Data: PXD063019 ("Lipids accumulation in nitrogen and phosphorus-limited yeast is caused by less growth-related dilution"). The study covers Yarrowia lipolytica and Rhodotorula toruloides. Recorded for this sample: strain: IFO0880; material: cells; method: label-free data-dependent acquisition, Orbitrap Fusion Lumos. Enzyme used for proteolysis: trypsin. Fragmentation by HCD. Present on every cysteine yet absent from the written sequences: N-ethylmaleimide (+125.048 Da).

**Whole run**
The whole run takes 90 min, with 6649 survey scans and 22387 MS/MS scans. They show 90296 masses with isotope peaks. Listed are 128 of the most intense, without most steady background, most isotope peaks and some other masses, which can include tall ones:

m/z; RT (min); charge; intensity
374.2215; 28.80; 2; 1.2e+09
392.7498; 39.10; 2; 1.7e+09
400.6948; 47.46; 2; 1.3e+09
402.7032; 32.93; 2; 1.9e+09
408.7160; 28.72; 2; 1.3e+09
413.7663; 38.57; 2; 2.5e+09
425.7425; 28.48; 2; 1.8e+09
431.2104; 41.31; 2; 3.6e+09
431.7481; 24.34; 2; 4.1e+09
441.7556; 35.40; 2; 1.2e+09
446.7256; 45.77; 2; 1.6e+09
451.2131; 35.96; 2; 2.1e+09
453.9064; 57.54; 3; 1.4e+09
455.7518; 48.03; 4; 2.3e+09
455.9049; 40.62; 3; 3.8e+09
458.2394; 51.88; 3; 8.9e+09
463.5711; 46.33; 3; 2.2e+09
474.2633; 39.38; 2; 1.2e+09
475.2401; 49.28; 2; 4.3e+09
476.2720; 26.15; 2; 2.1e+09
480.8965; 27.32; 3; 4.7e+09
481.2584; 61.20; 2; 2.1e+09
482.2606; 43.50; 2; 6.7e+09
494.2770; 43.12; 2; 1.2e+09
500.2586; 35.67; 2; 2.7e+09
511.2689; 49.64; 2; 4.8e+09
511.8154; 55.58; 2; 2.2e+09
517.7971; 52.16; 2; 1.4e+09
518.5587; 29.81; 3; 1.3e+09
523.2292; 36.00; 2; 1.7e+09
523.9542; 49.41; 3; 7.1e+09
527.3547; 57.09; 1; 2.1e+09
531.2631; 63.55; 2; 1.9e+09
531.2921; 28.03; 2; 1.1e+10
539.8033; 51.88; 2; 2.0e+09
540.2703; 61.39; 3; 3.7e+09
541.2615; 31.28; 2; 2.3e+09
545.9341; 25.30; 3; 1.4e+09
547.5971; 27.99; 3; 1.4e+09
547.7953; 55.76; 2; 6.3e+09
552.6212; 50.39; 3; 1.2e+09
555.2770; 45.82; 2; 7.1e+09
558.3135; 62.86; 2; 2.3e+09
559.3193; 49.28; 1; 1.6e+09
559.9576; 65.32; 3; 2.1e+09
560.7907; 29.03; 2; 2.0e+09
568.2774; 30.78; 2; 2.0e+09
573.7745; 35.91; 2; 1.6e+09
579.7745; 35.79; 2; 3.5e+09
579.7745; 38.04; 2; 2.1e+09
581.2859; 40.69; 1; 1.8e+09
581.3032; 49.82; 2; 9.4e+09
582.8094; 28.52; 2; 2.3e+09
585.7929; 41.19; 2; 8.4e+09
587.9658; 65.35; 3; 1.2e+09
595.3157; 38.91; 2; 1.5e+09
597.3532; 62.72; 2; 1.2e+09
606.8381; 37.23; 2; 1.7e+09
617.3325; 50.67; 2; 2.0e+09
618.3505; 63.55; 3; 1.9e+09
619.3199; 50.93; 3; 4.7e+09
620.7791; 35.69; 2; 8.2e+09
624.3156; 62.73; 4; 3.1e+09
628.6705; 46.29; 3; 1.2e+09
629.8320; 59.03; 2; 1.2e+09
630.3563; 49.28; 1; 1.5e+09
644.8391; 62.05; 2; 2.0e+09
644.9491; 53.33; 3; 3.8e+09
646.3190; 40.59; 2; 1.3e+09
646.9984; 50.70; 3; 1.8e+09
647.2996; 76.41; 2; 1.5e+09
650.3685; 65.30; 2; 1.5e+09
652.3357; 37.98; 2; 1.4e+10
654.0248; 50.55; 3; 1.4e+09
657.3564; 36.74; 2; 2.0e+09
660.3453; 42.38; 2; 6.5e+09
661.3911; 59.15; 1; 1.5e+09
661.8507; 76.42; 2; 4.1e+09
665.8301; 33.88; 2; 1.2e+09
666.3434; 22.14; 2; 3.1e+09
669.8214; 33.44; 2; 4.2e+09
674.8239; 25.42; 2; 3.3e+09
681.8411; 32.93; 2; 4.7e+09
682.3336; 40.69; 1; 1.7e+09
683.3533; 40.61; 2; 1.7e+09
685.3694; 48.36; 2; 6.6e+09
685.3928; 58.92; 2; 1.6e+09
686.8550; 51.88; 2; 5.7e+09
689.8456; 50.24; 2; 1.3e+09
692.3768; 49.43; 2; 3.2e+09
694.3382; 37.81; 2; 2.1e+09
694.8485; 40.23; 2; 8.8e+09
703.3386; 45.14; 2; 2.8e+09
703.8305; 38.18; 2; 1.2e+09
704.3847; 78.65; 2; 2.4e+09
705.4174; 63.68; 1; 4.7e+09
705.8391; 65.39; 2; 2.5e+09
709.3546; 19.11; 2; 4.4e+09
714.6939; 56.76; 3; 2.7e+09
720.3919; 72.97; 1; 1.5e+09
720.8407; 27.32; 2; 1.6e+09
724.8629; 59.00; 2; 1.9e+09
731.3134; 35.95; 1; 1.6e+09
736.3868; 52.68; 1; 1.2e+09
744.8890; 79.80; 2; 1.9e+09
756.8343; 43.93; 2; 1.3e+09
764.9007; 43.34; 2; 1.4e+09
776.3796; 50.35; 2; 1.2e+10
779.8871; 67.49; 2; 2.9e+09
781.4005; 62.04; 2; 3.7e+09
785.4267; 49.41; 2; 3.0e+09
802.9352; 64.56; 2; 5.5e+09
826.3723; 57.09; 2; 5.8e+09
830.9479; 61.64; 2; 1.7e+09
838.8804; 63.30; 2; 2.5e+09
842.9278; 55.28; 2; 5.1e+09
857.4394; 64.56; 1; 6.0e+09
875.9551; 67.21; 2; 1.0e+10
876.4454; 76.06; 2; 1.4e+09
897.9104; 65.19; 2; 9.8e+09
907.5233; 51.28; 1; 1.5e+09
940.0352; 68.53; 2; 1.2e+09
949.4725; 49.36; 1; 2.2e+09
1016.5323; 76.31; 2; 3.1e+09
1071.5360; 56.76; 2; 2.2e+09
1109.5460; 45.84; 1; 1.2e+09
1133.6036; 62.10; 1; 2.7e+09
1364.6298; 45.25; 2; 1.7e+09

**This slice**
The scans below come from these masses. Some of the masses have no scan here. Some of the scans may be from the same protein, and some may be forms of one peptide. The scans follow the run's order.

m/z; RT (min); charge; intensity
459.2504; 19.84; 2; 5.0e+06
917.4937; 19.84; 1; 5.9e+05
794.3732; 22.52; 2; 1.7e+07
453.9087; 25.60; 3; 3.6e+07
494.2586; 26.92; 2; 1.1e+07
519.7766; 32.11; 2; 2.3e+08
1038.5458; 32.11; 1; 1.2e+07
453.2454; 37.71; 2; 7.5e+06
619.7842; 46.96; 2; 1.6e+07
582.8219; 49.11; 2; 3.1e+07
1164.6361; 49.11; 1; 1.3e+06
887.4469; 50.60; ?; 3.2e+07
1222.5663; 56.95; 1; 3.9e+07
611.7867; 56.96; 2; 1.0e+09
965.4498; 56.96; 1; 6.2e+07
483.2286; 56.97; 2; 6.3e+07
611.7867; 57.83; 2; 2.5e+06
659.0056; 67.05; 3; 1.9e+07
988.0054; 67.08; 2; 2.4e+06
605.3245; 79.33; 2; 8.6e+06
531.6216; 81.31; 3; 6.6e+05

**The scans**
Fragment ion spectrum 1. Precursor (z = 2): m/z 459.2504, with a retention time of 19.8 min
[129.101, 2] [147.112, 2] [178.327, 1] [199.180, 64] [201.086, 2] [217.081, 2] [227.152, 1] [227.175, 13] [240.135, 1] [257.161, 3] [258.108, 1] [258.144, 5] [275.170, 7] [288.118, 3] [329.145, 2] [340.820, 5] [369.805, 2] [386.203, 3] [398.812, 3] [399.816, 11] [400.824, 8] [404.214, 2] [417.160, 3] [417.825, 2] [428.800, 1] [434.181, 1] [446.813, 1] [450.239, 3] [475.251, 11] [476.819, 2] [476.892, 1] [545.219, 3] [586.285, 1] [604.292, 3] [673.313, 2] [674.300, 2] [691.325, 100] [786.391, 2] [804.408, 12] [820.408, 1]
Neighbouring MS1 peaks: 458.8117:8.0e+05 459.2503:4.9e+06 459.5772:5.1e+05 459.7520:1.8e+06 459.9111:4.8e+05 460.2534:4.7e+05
Assigned peaks: y1 +K at 147.112, y2 +Q at 275.170, y3 +E at 404.214, y4 +A at 475.251, y5 +E at 604.292, y6 +S at 691.325, y7 +I at 804.408, b2 +LI at 227.175, y1-H2O at 129.101, y2-H2O at 257.161, y2-NH3 at 258.144, y3-H2O at 386.203, y5-H2O at 586.285, y6-H2O at 673.313, y6-NH3 at 674.300, y7-H2O at 786.391, a2 at 199.180, precursor-H2O²⁺ at 450.239, int. EA at 201.086, int. SE at 217.081, int. EQ at 258.108, int. SEA at 288.118, int. AEQ at 329.145, int. SEAE at 417.160
Proposed sequence: LISEAEQK - very high, 99%
Protein: D-aminoacyl-tRNA deacylase (AAT19DRAFT_12619, A0A2T0AGQ5)

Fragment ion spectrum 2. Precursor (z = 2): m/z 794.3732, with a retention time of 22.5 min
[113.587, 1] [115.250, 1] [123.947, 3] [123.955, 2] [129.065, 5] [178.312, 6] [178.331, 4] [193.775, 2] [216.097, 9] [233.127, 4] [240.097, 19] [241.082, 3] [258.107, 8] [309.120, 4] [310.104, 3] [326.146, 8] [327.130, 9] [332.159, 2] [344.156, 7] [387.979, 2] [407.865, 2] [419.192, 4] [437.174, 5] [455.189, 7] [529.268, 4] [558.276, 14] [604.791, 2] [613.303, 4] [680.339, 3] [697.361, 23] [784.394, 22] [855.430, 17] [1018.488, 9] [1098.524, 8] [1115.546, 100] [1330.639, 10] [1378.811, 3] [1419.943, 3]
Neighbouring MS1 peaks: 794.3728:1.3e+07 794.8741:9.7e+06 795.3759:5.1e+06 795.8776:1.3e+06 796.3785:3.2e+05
Assigned peaks: y5 at 529.268, y7 +PA at 697.361, y8 +S at 784.394, y9 +A at 855.430, y10 +Y at 1018.488, y11 +P at 1115.546, y11²⁺ at 558.276, y13 +SQ at 1330.639, b2 +EQ at 258.107, y7-NH3 at 680.339, y11-NH3 at 1098.524, y12-H2O²⁺ at 613.303, b2-H2O at 240.097, b2-NH3 at 241.082, b3-H2O at 327.130, b4-H2O at 455.189, int. QS at 216.097, int. QSQ-H2O at 326.146, int. PYA at 332.159, int. QSQ at 344.156, int. PYAS at 419.192
Proposed sequence: EQSQPYASPANNGPK - very high, 99%
Protein: LIM domain-containing protein (FGENESH: predicted gene_18.34, A0A0K3CS04)

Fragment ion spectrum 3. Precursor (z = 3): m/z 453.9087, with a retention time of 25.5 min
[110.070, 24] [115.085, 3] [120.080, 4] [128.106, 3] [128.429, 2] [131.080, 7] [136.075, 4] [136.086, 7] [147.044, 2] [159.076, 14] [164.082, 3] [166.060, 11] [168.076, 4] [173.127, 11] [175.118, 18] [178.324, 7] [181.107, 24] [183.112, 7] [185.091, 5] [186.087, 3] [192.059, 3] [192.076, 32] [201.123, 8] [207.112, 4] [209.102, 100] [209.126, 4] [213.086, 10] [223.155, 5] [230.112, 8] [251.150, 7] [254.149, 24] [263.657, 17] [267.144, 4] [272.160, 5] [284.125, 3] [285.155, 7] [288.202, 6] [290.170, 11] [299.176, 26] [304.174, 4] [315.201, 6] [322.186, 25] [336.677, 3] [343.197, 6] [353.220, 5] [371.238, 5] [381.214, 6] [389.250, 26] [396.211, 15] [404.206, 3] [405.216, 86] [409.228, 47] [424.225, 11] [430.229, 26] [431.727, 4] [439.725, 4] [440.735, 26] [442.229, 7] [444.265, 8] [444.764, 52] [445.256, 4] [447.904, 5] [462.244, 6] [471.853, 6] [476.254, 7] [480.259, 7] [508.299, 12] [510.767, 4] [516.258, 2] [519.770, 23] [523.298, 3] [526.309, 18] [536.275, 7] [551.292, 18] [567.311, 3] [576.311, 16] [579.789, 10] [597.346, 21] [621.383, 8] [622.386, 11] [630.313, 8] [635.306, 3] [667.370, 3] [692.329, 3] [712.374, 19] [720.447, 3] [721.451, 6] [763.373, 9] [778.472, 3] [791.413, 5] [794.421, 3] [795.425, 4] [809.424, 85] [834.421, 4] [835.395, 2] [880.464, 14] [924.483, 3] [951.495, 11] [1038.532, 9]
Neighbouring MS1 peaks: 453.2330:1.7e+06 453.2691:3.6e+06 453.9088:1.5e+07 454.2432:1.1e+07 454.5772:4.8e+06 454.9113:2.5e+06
Assigned peaks: y1 +R at 175.118, y2 +L at 288.202, y3 +T at 389.250, y4 +H at 526.309, y4²⁺ at 263.657, y5 +A at 597.346, y5²⁺ at 299.176, y6 +D at 712.374, y7 +P at 809.424, y7²⁺ at 405.216, y8 +A at 880.464, y8²⁺ at 440.735, y9 +A at 951.495, y9²⁺ at 476.254, y10 +S at 1038.532, y10²⁺ at 519.770, y11²⁺ +L at 576.311, y12³⁺ +H at 430.229, b2 +AH at 209.102, b3 +L at 322.186, b5 +SA at 480.259, b6 +A at 551.292, b8 +PD at 763.373, y3-H2O at 371.238, y4-H2O at 508.299, y5-H2O²⁺ at 290.170, y7-H2O at 791.413, y7-H2O²⁺ at 396.211, y8-H2O²⁺ at 431.727, y10-H2O²⁺ at 510.767, y11-H2O²⁺ at 567.311, b3-H2O at 304.174, b5-H2O at 462.244, b6-H2O²⁺ at 267.144, a2 at 181.107, a6 at 523.298, precursor-H2O³⁺ at 447.904, int. SA-CO at 131.080, int. SA at 159.076, int. LS-CO at 173.127, int. LS-H2O at 183.112, int. PD-CO at 185.091, int. LS at 201.123, int. PD at 213.086, int. HL-CO at 223.155, int. SAA at 230.112, int. HL at 251.150, int. LSA-H2O at 254.149, int. LSA at 272.160, int. APD at 284.125, int. LSAA at 343.197, immonium H at 110.070
Proposed sequence: AHLSAAPDAHTLR - very high, 99%
Protein: BY PROTMAP: gi|472585965|gb|EMS23507.1| U3 small nucleolar RNA-associated protein 5 [Rhodosporidium toruloides NP11] gi|647395637|emb|CDR37218.1| RHTO0S02e12156g1_1 [Rhodosporidium toruloides] (FGENESH: predicted gene_5.162, A0A0K3CHR6)

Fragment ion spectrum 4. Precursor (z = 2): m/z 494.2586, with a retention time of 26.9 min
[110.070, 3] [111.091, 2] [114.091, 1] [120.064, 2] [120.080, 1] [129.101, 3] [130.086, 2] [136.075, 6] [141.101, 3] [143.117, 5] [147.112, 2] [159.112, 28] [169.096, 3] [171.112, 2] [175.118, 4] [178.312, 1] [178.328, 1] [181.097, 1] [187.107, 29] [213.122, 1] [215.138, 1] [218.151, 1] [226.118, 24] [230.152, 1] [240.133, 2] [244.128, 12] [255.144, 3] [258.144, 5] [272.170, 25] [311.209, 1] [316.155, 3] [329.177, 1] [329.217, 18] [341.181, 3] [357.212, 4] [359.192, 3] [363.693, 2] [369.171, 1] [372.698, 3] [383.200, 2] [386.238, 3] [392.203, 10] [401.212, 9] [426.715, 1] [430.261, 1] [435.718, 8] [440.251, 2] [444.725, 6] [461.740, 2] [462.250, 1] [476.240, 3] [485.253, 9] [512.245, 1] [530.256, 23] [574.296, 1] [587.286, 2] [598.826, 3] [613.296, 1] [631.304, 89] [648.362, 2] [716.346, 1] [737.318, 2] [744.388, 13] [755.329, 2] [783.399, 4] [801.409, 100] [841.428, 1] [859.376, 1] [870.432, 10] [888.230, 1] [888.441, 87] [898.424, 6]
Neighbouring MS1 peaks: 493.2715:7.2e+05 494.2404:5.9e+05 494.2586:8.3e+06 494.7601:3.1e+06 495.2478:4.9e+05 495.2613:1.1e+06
Assigned peaks: y1 +R at 175.118, y2 +P at 272.170, y3 +E at 401.212, y4 +E at 530.256, y5 +T at 631.304, y5²⁺ at 316.155, y6 +L at 744.388, y6²⁺ at 372.698, y7 +G at 801.409, y8 +S at 888.441, y8²⁺ at 444.725, b2 +VS at 187.107, b3 +G at 244.128, b4 +L at 357.212, b7 +TEE at 716.346, y2-NH3 at 255.144, y3-H2O at 383.200, y4-H2O at 512.245, y5-H2O at 613.296, y6-H2O²⁺ at 363.693, y7-H2O at 783.399, y7-H2O²⁺ at 392.203, y8-H2O at 870.432, y8-H2O²⁺ at 435.718, b2-H2O at 169.096, b3-H2O at 226.118, b5-H2O at 440.251, a2 at 159.112, a4 at 329.217, precursor-H2O²⁺ at 485.253, int. GL-CO at 143.117, int. GL at 171.112, int. LT at 215.138, int. SGL-H2O at 240.133, int. SGL at 258.144, int. SGLT at 359.192
Proposed sequence: VSGLTEEPR - very high, 99%
Protein: BY PROTMAP: gi|472585965|gb|EMS23507.1| U3 small nucleolar RNA-associated protein 5 [Rhodosporidium toruloides NP11] gi|647395637|emb|CDR37218.1| RHTO0S02e12156g1_1 [Rhodosporidium toruloides] (FGENESH: predicted gene_5.162, A0A0K3CHR6)

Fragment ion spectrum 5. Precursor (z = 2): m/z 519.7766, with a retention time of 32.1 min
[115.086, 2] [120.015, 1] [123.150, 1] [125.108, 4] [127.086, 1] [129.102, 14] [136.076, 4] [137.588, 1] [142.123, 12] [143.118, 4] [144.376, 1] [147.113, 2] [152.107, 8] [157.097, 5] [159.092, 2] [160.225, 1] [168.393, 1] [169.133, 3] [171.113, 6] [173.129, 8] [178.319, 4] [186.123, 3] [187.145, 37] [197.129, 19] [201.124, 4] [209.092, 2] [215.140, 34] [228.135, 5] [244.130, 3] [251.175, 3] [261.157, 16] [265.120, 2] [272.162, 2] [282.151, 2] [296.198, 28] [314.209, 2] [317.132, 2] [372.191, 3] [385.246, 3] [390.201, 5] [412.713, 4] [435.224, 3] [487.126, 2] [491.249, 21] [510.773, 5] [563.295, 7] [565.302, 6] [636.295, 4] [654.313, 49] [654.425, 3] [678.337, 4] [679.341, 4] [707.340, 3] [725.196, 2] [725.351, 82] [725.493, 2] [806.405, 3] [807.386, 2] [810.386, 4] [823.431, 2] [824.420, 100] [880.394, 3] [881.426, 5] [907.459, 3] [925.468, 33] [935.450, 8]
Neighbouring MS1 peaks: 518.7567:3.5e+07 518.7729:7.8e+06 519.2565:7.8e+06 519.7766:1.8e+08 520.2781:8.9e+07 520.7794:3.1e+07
Assigned peaks: y1 +K at 147.113, y2 +N at 261.157, y3 +E at 390.201, y4 +T at 491.249, y5 +Y at 654.313, y6 +A at 725.351, y7 +V at 824.420, y7²⁺ at 412.713, y8 +T at 925.468, b2 +LT at 215.140, b3 +V at 314.209, b4 +A at 385.246, y1-H2O at 129.102, y2-NH3 at 244.130, y3-H2O at 372.191, y6-H2O at 707.340, y7-H2O at 806.405, y7-NH3 at 807.386, y8-H2O at 907.459, b2-H2O at 197.129, b3-H2O at 296.198, a2 at 187.145, precursor-H2O²⁺ at 510.773, int. VA-CO at 143.118, int. VA at 171.113, int. TV-CO at 173.129, int. TV at 201.124, int. YT at 265.120, int. TVA at 272.162, int. TVAY at 435.224, immonium Y at 136.076
Proposed sequence: LTVAYTENK - very high, 99%
Protein: Uncharacterized protein (FGENESH: predicted gene_10.91, A0A0K3CKD2)

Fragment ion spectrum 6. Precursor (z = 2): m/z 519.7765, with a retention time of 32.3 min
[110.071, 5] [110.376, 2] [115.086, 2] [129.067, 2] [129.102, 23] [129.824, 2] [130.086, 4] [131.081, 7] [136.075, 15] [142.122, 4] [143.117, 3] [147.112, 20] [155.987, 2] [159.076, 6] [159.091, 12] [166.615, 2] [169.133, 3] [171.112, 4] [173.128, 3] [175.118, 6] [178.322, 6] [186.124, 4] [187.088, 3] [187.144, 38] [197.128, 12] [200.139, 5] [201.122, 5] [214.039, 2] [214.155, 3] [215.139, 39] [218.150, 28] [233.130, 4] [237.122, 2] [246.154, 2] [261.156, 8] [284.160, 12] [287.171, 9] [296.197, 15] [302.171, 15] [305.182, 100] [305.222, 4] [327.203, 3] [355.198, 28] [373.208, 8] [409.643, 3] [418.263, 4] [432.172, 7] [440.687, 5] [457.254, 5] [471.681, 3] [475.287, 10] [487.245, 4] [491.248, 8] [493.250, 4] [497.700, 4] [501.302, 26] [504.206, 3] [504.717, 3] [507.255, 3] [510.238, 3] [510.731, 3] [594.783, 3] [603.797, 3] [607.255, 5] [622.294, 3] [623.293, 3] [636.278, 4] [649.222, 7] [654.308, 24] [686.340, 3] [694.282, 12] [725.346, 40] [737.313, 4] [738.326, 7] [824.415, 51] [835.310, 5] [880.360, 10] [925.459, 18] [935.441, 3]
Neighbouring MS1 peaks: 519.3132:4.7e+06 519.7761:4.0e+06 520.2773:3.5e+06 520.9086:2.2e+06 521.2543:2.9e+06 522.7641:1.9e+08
The same precursor as scan 5 and at about the same time. The peaks in common include that scan's b2, y1, y2, y4, y5, y6, y7 and y8.
Assigned peaks: y1 +K at 147.112, y2 +N at 261.156, y4 +TE at 491.248, y5 +Y at 654.308, y6 +A at 725.346, y7 +V at 824.415, y8 +T at 925.459, b2 +LT at 215.139, y1-H2O at 129.102, y1-NH3 at 130.086, y4-H2O²⁺ at 237.122, b2-H2O at 197.128, b3-H2O at 296.197, a2 at 187.144, immonium Y at 136.075
Proposed sequence: LTVAYTENK - very high, 99%
Protein: Uncharacterized protein (FGENESH: predicted gene_10.91, A0A0K3CKD2)

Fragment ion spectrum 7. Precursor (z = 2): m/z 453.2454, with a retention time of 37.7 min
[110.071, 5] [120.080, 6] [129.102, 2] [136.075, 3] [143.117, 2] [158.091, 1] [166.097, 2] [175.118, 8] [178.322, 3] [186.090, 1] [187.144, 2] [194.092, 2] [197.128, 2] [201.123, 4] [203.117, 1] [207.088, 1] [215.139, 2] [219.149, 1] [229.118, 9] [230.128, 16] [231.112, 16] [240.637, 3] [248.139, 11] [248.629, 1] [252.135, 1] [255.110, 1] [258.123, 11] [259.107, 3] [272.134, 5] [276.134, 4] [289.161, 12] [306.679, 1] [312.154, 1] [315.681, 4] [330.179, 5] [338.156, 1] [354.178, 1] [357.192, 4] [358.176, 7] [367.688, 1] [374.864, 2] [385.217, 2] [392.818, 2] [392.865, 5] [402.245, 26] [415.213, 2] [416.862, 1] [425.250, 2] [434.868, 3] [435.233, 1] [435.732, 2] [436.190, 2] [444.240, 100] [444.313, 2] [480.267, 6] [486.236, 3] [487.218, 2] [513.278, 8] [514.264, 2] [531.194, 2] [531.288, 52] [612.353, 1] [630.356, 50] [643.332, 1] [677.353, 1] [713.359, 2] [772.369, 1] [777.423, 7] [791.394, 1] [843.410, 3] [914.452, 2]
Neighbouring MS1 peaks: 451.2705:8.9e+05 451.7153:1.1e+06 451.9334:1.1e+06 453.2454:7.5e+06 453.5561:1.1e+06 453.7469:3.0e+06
Assigned peaks: y1 +R at 175.118, y2 +N at 289.161, y3 +I at 402.245, y4 +E at 531.288, y5 +V at 630.356, y5²⁺ at 315.681, y6 +F at 777.423, b2 +QF at 276.134, y1-NH3 at 158.091, y2-NH3 at 272.134, y3-NH3 at 385.217, y4-H2O at 513.278, y4-NH3 at 514.264, y5-H2O²⁺ at 306.679, b2-H2O at 258.123, b2-NH3 at 259.107, b3-H2O at 357.192, b3-NH3 at 358.176, b4-H2O at 486.236, b4-NH3 at 487.218, b6-H2O at 713.359, a2 at 248.139, precursor-H2O²⁺ at 444.240, int. VE-CO at 201.123, int. VE at 229.118, immonium F at 120.080
Proposed sequence: QFVEINR - very high, 99%
Protein: LIM domain-containing protein (FGENESH: predicted gene_18.34, A0A0K3CS04)

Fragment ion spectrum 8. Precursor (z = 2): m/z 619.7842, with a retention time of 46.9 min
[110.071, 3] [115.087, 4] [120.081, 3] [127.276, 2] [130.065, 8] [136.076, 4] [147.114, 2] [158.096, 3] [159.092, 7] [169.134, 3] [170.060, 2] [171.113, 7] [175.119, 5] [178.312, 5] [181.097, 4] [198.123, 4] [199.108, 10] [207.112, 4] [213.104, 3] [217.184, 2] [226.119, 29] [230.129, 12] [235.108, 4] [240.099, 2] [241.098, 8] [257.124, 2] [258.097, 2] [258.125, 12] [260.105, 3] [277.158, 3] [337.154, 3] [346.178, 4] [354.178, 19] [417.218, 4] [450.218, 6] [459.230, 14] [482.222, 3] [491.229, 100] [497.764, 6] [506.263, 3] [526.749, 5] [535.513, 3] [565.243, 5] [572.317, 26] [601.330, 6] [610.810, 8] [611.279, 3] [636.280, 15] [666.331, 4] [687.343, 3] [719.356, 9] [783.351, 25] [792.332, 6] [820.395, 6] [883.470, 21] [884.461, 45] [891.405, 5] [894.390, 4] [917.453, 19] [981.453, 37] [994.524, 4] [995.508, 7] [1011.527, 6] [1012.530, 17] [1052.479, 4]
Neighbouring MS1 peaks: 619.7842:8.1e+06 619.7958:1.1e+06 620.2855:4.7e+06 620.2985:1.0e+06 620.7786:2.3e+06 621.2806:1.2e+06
Assigned peaks: y1 +R at 175.119, y3 +QM[+15.9949] at 450.218, y4 +D at 565.243, y5 +A at 636.280, y6 +F at 783.351, y8 +PT at 981.453, y8²⁺ at 491.229, y9 +A at 1052.479, y9²⁺ at 526.749, b2 +WA at 258.125, y1-NH3 at 158.096, y6-CH4SO at 719.356, y7-CH4SO at 820.395, y8-CH4SO at 917.453, y8-CH4SO²⁺ at 459.230, y8-H2O²⁺ at 482.222, a2 at 230.129, precursor-NH3²⁺ at 611.279, int. PTF at 346.178, int. APTF at 417.218, immonium F at 120.081, immonium W at 159.092
Proposed sequence: WAPTFADQM[+15.9949]R - very high, 99%
Protein: Uncharacterized protein (FGENESH: predicted gene_10.91, A0A0K3CKD2)

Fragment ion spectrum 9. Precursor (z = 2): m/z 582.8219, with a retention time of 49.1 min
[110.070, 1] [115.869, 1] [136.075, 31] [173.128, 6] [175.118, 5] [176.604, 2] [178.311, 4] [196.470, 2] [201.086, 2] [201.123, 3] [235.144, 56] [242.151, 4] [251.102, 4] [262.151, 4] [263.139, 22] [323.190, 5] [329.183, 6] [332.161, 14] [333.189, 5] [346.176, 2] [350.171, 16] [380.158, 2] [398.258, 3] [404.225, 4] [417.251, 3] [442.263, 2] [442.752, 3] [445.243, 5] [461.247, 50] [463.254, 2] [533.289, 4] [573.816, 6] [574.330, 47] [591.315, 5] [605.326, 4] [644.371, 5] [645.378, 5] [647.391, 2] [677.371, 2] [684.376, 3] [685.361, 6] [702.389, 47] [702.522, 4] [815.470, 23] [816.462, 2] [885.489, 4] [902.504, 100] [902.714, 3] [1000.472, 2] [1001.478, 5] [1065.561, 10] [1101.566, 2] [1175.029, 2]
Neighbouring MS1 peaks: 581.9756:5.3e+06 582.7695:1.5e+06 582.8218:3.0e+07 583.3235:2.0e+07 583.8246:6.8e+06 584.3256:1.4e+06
Assigned peaks: y1 +R at 175.118, y2 +S at 262.151, y3 +A at 333.189, y4 +A at 404.225, y5 +G at 461.247, y6 +L at 574.330, y7 +Q at 702.389, y8 +L at 815.470, y9 +S at 902.504, y10 +Y at 1065.561, y10²⁺ at 533.289, b2 +VY at 263.139, b3 +S at 350.171, b4 +L at 463.254, b5 +Q at 591.315, y7-H2O at 684.376, y7-NH3 at 685.361, y9-H2O²⁺ at 442.752, b3-H2O at 332.161, b4-H2O at 445.243, b9-H2O at 885.489, a2 at 235.144, precursor-H2O²⁺ at 573.816, int. SL-CO at 173.128, int. SL at 201.123, int. LQ at 242.151, int. YS at 251.102, int. SLQ at 329.183, int. SLQL at 442.263, immonium Y at 136.075
Proposed sequence: VYSLQLGAASR - very high, 99%
Protein: BY PROTMAP: gi|472585965|gb|EMS23507.1| U3 small nucleolar RNA-associated protein 5 [Rhodosporidium toruloides NP11] gi|647395637|emb|CDR37218.1| RHTO0S02e12156g1_1 [Rhodosporidium toruloides] (FGENESH: predicted gene_5.162, A0A0K3CHR6)

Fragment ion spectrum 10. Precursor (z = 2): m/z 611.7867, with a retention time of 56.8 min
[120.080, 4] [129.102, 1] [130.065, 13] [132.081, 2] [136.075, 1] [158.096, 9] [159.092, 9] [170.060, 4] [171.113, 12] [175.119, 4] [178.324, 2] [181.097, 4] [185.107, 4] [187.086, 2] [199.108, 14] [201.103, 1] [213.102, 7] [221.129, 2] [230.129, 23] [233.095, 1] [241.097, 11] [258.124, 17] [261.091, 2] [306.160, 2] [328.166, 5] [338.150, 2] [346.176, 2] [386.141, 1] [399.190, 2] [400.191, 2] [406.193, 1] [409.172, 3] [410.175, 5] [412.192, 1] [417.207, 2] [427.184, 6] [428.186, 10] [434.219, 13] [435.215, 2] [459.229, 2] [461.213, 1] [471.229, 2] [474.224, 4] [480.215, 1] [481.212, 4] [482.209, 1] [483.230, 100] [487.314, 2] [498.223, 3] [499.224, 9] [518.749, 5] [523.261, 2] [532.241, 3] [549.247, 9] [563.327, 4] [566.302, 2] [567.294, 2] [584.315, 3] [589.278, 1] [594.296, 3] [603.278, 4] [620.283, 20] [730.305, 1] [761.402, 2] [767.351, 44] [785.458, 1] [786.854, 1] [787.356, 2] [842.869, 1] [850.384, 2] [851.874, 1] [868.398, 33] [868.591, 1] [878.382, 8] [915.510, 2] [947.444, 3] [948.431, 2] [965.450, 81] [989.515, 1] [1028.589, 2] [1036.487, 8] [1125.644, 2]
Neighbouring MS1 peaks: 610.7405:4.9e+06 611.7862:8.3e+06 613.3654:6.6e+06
Compared with scan 8, this peptide measures about 16.00 Da lighter. The peaks in common include scan 8's b2 and y1. Shifted by that mass: that scan's y3 to 434.219, y4 to 549.247, y5 to 620.283, y6 to 767.351, y8 to 965.450.
Assigned peaks: y1 +R at 175.119, y2 +M at 306.160, y3 +Q at 434.219, y4 +D at 549.247, y5 +A at 620.283, y6 +F at 767.351, y7 +T at 868.398, y8 +P at 965.450, y8²⁺ at 483.230, y9 +A at 1036.487, y9²⁺ at 518.749, b2 +WA at 258.124, y7-H2O at 850.384, y8-H2O at 947.444, y8-NH3 at 948.431, y8-H2O²⁺ at 474.224, a2 at 230.129, precursor-NH3²⁺ at 603.278, int. PT-CO at 171.113, int. PT-H2O at 181.097, int. PT at 199.108, int. PTF-H2O at 328.166, int. PTF at 346.176, int. PTFAD at 532.241, immonium F at 120.080, immonium W at 159.092
Proposed sequence: WAPTFADQMR - very high, 99%
Protein: Uncharacterized protein (FGENESH: predicted gene_10.91, A0A0K3CKD2)

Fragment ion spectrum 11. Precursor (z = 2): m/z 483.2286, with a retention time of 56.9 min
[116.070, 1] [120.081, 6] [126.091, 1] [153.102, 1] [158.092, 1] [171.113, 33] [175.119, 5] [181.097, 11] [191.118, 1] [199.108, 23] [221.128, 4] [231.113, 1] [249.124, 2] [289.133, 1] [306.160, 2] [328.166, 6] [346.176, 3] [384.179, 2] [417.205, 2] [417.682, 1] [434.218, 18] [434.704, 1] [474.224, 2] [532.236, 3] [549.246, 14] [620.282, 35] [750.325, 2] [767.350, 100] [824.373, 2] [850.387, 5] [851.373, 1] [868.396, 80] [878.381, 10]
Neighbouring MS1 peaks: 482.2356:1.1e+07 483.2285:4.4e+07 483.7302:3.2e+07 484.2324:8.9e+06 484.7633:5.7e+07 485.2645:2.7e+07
Against scan 10, this peptide measures about 257.12 Da lighter. The two peak together, so the shorter may have broken off the longer in the ion source. The peaks in common include scan 10's y1, y2, y3, y4, y5, y6 and y7.
Assigned peaks: y1 +R at 175.119, y2 +M at 306.160, y3 +Q at 434.218, y4 +D at 549.246, y5 +A at 620.282, y6 +F at 767.350, y6²⁺ at 384.179, y7 +T at 868.396, y7²⁺ at 434.704, b2 +PT at 199.108, b3 +F at 346.176, b5 +AD at 532.236, y1-NH3 at 158.092, y2-NH3 at 289.133, y6-NH3 at 750.325, y7-H2O at 850.387, y7-NH3 at 851.373, b2-H2O at 181.097, b3-H2O at 328.166, a2 at 171.113, precursor-H2O²⁺ at 474.224, int. TF-CO at 221.128, int. TF-H2O at 231.113, int. TF at 249.124, immonium F at 120.081
Proposed sequence: PTFADQMR - very high, 99%
Protein: Uncharacterized protein (FGENESH: predicted gene_10.91, A0A0K3CKD2)

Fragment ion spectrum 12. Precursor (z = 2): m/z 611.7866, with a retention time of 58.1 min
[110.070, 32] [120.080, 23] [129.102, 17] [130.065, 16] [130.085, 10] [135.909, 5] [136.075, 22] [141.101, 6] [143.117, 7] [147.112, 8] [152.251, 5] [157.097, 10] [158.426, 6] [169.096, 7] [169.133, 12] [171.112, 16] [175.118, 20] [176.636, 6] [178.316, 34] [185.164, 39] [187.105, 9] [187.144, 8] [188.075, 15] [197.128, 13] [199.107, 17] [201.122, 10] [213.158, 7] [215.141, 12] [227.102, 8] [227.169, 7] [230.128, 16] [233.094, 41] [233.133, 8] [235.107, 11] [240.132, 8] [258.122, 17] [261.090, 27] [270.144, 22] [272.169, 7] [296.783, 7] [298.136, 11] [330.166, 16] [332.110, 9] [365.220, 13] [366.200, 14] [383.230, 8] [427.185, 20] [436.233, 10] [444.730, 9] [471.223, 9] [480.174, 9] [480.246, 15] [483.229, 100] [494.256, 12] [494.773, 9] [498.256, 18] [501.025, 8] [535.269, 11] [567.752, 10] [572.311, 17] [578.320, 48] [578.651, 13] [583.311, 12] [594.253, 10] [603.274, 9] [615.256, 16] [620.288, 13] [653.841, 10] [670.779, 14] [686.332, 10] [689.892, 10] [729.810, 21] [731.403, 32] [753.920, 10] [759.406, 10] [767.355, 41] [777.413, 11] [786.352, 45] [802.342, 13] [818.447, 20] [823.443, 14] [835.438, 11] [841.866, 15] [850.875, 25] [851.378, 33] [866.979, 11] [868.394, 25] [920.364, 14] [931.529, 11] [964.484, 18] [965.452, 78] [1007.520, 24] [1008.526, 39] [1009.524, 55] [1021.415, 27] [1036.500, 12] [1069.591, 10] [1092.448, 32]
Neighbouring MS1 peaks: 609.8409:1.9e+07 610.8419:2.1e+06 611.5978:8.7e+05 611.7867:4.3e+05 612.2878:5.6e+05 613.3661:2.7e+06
The same precursor as scan 10. The peaks in common include that scan's b2, y1, y5, y6, y7, y8, y8²⁺ and y9.
Assigned peaks: y1 +R at 175.118, y5 at 620.288, y6 +F at 767.355, y7 +T at 868.394, y8 +P at 965.452, y8²⁺ at 483.229, y9 +A at 1036.500, b2 +WA at 258.122, y7-NH3 at 851.378, a2 at 230.128, precursor-NH3²⁺ at 603.274, int. APT at 270.144, immonium F at 120.080
Proposed sequence: WAPTFADQMR - very high, 99%
Protein: Uncharacterized protein (FGENESH: predicted gene_10.91, A0A0K3CKD2)

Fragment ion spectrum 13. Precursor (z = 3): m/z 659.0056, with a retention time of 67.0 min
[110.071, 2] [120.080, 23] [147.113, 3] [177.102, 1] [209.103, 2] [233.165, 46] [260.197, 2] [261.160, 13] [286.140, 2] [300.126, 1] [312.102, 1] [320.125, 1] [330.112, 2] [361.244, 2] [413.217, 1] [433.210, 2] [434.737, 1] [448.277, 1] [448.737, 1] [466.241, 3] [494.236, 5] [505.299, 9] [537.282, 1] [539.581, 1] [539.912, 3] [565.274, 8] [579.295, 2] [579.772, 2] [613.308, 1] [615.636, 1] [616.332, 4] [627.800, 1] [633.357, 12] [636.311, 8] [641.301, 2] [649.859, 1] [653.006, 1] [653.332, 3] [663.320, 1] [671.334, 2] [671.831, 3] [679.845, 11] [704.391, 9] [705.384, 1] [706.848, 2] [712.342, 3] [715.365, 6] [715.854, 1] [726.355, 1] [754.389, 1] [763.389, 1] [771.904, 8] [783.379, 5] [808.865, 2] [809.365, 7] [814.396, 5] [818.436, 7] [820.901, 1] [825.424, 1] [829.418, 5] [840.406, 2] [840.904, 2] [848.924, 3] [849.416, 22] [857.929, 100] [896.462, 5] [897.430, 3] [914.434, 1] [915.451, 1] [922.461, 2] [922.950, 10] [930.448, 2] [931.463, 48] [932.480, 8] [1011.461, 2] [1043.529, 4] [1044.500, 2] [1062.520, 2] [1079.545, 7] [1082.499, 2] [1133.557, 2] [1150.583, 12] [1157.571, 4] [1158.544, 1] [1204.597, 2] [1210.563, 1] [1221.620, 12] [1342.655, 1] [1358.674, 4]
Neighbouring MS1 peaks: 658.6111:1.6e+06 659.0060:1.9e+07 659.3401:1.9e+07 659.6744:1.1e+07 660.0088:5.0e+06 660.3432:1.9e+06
Assigned peaks: y1 +K at 147.113, y2 +L at 260.197, y3 +T at 361.244, y4 +S at 448.277, y5 +G at 505.299, y6 +Q at 633.357, y7 +A at 704.391, y8 +N at 818.436, y9 +N at 932.480, y10 +F at 1079.545, y11 +A at 1150.583, y12 +A at 1221.620, y13 +H at 1358.674, y13²⁺ at 679.845, y14²⁺ +A at 715.365, y15²⁺ +L at 771.904, y16²⁺ +D at 829.418, y17²⁺ +G at 857.929, y18²⁺ +F at 931.463, b2 +LF at 261.160, b4 +GD at 433.210, b7 +LAH at 754.389, b8 +A at 825.424, b8²⁺ at 413.217, b9 +A at 896.462, b9²⁺ at 448.737, b10 +F at 1043.529, b11 +N at 1157.571, b11²⁺ at 579.295, b12²⁺ +N at 636.311, b13 +A at 1342.655, b13²⁺ at 671.831, y6-NH3 at 616.332, y9-NH3 at 915.451, y10-NH3 at 1062.520, y11-NH3 at 1133.557, y12-NH3 at 1204.597, y13-NH3²⁺ at 671.334, y14-NH3²⁺ at 706.848, y15-NH3²⁺ at 763.389, y16-NH3²⁺ at 820.901, y17-H2O²⁺ at 848.924, y18-H2O²⁺ at 922.461, y18-NH3²⁺ at 922.950, b12-NH3²⁺ at 627.800, b13-NH3²⁺ at 663.320, a2 at 233.165, precursor-H2O³⁺ at 653.006, precursor-NH3³⁺ at 653.332, int. AH at 209.103, int. GDL at 286.140, int. FGD at 320.125, immonium H at 110.071, immonium F at 120.080
Proposed sequence: LFGDLAHAAFNNAQGSTLK - very high, 99%
Protein: Proteophosphoglycan ppg4 (FGENESH: predicted gene_12.115, A0A0K3CKA1)

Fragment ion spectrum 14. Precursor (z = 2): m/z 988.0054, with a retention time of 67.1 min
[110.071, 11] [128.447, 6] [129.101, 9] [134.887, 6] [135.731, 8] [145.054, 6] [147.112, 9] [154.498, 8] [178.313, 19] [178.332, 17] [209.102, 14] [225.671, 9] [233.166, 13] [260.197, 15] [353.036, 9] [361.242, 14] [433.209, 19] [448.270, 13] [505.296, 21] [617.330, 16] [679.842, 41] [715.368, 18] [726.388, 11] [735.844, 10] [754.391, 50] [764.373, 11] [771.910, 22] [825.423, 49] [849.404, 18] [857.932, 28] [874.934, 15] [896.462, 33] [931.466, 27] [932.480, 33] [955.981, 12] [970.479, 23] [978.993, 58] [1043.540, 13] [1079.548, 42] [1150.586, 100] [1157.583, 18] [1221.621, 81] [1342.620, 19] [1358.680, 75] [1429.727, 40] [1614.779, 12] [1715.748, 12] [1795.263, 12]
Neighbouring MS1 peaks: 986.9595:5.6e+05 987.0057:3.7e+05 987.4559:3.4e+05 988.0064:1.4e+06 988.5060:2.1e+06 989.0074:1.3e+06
The same neutral mass as scan 13, in a different charge state and at about the same time. The peaks in common include scan 13's y11, y12, y13, y13²⁺, y14²⁺, y15²⁺, y17²⁺ and y18²⁺.
Assigned peaks: y1 +K at 147.112, y2 +L at 260.197, y3 +T at 361.242, y4 +S at 448.270, y5 +G at 505.296, y9 at 932.480, y10 +F at 1079.548, y11 +A at 1150.586, y12 +A at 1221.621, y13 +H at 1358.680, y13²⁺ at 679.842, y14 +A at 1429.727, y14²⁺ at 715.368, y15²⁺ +L at 771.910, y17²⁺ +GD at 857.932, y18²⁺ +F at 931.466, b4 at 433.209, b6 +LA at 617.330, b7 +H at 754.391, b8 +A at 825.423, b9 +A at 896.462, b10 +F at 1043.540, b11 +N at 1157.583, b15²⁺ at 764.373, b16 +S at 1614.779, y1-H2O at 129.101, b17-H2O²⁺ at 849.404, a2 at 233.166, precursor-H2O²⁺ at 978.993, int. AH at 209.102, immonium H at 110.071
Proposed sequence: LFGDLAHAAFNNAQGSTLK - very high, 99%
Protein: Proteophosphoglycan ppg4 (FGENESH: predicted gene_12.115, A0A0K3CKA1)

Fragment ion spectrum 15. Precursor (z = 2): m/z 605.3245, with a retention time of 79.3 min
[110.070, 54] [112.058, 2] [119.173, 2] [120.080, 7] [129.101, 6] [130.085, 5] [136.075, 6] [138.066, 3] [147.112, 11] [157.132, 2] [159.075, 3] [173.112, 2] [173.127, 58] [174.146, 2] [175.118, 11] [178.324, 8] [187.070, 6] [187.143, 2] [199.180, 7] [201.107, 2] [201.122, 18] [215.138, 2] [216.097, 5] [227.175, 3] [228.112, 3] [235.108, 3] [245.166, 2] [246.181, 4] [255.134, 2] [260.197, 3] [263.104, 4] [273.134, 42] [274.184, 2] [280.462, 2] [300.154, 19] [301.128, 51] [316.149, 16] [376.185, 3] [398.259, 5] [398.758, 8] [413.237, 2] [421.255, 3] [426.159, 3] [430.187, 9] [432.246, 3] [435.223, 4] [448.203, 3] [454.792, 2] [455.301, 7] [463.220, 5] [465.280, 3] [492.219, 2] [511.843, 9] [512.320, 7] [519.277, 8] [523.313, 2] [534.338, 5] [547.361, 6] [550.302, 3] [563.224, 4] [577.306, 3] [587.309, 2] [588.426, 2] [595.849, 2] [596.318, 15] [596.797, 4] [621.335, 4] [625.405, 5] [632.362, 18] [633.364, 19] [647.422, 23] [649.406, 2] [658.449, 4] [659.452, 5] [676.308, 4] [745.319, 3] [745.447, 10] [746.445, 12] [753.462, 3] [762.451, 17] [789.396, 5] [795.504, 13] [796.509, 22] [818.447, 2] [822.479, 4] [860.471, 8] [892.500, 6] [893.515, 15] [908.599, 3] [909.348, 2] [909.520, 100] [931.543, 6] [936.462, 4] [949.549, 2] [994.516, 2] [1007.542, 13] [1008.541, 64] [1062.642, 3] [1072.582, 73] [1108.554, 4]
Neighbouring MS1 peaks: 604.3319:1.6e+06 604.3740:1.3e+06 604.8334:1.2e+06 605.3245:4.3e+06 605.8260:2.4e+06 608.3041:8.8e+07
Assigned peaks: y1 +R at 175.118, y2 +V at 274.184, y3 +F at 421.255, y4 +L at 534.338, y5 +L at 647.422, y6 +D at 762.451, y7 +F at 909.520, y8 +Y at 1072.582, b2 +HY at 301.128, b3 +F at 448.203, b4 +D at 563.224, b5 +L at 676.308, b6 +L at 789.396, b7 +F at 936.462, y7-NH3 at 892.500, b3-H2O at 430.187, a2 at 273.134, precursor-H2O²⁺ at 596.318, int. LL-CO at 199.180, int. LL at 227.175, int. FD-CO at 235.108, int. FD at 263.104, int. FDL at 376.185, immonium H at 110.070, immonium F at 120.080, immonium Y at 136.075
Proposed sequence: HYFDLLFVR - very high, 99%
Protein: Proteophosphoglycan ppg4 (FGENESH: predicted gene_12.115, A0A0K3CKA1)
Looks chimeric with: SIDFILSGEVK [z=2] - y1 at 147.112, b2 at 201.122, y2 at 246.181, b3 at 316.149, y4 at 432.246, b4 at 463.220, y5 at 519.277, y6 at 632.362, y7 at 745.447, y9 at 1007.542

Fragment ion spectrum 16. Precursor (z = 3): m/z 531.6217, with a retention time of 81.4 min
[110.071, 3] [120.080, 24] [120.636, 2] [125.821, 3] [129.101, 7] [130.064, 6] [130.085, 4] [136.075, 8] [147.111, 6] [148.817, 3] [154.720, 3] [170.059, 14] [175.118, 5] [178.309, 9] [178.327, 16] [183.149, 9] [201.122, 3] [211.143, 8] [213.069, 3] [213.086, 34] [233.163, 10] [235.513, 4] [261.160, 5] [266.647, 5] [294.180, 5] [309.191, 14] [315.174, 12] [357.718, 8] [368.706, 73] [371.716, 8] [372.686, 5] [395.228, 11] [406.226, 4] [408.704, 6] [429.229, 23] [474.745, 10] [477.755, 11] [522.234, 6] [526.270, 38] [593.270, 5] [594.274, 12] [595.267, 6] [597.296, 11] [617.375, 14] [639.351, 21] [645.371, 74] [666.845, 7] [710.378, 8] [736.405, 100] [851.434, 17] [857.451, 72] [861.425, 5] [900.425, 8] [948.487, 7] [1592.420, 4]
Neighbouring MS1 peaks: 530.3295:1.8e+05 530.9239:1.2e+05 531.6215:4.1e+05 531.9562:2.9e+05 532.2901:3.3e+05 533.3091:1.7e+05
Assigned peaks: y1 +K at 147.111, y2 +F at 294.180, y3 +T at 395.228, y4 +M at 526.270, y5 +L at 639.351, y6 +P at 736.405, y6²⁺ at 368.706, y7 +D at 851.434, y8 +P at 948.487, y8²⁺ at 474.745, b2 +FL at 261.160, b4²⁺ +RD at 266.647, b5 +L at 645.371, b6²⁺ +P at 371.716, b7 +D at 857.451, b7²⁺ at 429.229, b8²⁺ +P at 477.755, y1-H2O at 129.101, y1-NH3 at 130.085, a2 at 233.163, a5 at 617.375, int. LP-CO at 183.149, int. LP at 211.143, int. PD at 213.086, immonium F at 120.080
Proposed sequence: FLRDLPDPLMTFK - very high, 99%
Protein: LIM domain-containing protein (FGENESH: predicted gene_18.34, A0A0K3CS04)

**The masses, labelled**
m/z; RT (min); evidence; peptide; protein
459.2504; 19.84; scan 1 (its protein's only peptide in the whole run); LISEAEQK; D-aminoacyl-tRNA deacylase (A0A2T0AGQ5) (rests on one peptide)
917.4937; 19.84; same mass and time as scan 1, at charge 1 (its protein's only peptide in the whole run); LISEAEQK; D-aminoacyl-tRNA deacylase (A0A2T0AGQ5) (rests on one peptide)
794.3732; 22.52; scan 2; EQSQPYASPANNGPK; LIM domain-containing protein (A0A0K3CS04)
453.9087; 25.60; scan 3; AHLSAAPDAHTLR; BY PROTMAP: gi|472585965|gb|EMS23507.1| U3 small nucleolar RNA-associated protein 5 [Rhodosporidium toruloides NP11] gi|647395637|emb|CDR37218.1| RHTO0S02e12156g1_1 [Rhodosporidium toruloides] (A0A0K3CHR6)
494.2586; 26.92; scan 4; VSGLTEEPR; BY PROTMAP: gi|472585965|gb|EMS23507.1| U3 small nucleolar RNA-associated protein 5 [Rhodosporidium toruloides NP11] gi|647395637|emb|CDR37218.1| RHTO0S02e12156g1_1 [Rhodosporidium toruloides] (A0A0K3CHR6)
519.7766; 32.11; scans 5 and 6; LTVAYTENK; Uncharacterized protein (A0A0K3CKD2)
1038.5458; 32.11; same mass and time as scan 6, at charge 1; LTVAYTENK; Uncharacterized protein (A0A0K3CKD2)
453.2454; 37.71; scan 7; QFVEINR; LIM domain-containing protein (A0A0K3CS04)
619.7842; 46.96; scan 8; WAPTFADQM[+15.9949]R; Uncharacterized protein (A0A0K3CKD2)
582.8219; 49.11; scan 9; VYSLQLGAASR; BY PROTMAP: gi|472585965|gb|EMS23507.1| U3 small nucleolar RNA-associated protein 5 [Rhodosporidium toruloides NP11] gi|647395637|emb|CDR37218.1| RHTO0S02e12156g1_1 [Rhodosporidium toruloides] (A0A0K3CHR6)
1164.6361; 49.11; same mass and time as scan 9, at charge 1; VYSLQLGAASR; BY PROTMAP: gi|472585965|gb|EMS23507.1| U3 small nucleolar RNA-associated protein 5 [Rhodosporidium toruloides NP11] gi|647395637|emb|CDR37218.1| RHTO0S02e12156g1_1 [Rhodosporidium toruloides] (A0A0K3CHR6)
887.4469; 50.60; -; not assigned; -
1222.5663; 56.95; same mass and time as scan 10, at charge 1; WAPTFADQMR; Uncharacterized protein (A0A0K3CKD2)
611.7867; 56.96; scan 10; WAPTFADQMR; Uncharacterized protein (A0A0K3CKD2)
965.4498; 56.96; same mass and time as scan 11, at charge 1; PTFADQMR; Uncharacterized protein (A0A0K3CKD2)
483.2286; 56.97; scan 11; PTFADQMR; Uncharacterized protein (A0A0K3CKD2)
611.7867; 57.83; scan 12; WAPTFADQMR; Uncharacterized protein (A0A0K3CKD2)
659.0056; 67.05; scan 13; LFGDLAHAAFNNAQGSTLK; Proteophosphoglycan ppg4 (A0A0K3CKA1)
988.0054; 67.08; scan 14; LFGDLAHAAFNNAQGSTLK; Proteophosphoglycan ppg4 (A0A0K3CKA1)
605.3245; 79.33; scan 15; HYFDLLFVR; Proteophosphoglycan ppg4 (A0A0K3CKA1)
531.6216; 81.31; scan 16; FLRDLPDPLMTFK; LIM domain-containing protein (A0A0K3CS04)

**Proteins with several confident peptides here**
- Scans 2, 7 and 16: 3 peptides of LIM domain-containing protein (FGENESH: predicted gene_18.34, A0A0K3CS04). These scans cover residues 129-135, 797-811 and 948-960 of its 1248 residues.
- Scans 3, 4 and 9: 3 peptides of BY PROTMAP: gi|472585965|gb|EMS23507.1| U3 small nucleolar RNA-associated protein 5 [Rhodosporidium toruloides NP11] gi|647395637|emb|CDR37218.1| RHTO0S02e12156g1_1 [Rhodosporidium toruloides] (FGENESH: predicted gene_5.162, A0A0K3CHR6). These scans cover residues 37-49, 205-213 and 243-253 of its 871 residues.
- Scans 5, 6, 8, 10, 11 and 12: 3 peptides of Uncharacterized protein (FGENESH: predicted gene_10.91, A0A0K3CKD2). These scans cover residues 280-288 and 293-302 of its 339 residues.
- Scans 13, 14 and 15: 2 peptides of Proteophosphoglycan ppg4 (FGENESH: predicted gene_12.115, A0A0K3CKA1). These scans cover residues 430-438 and 513-531 of its 778 residues.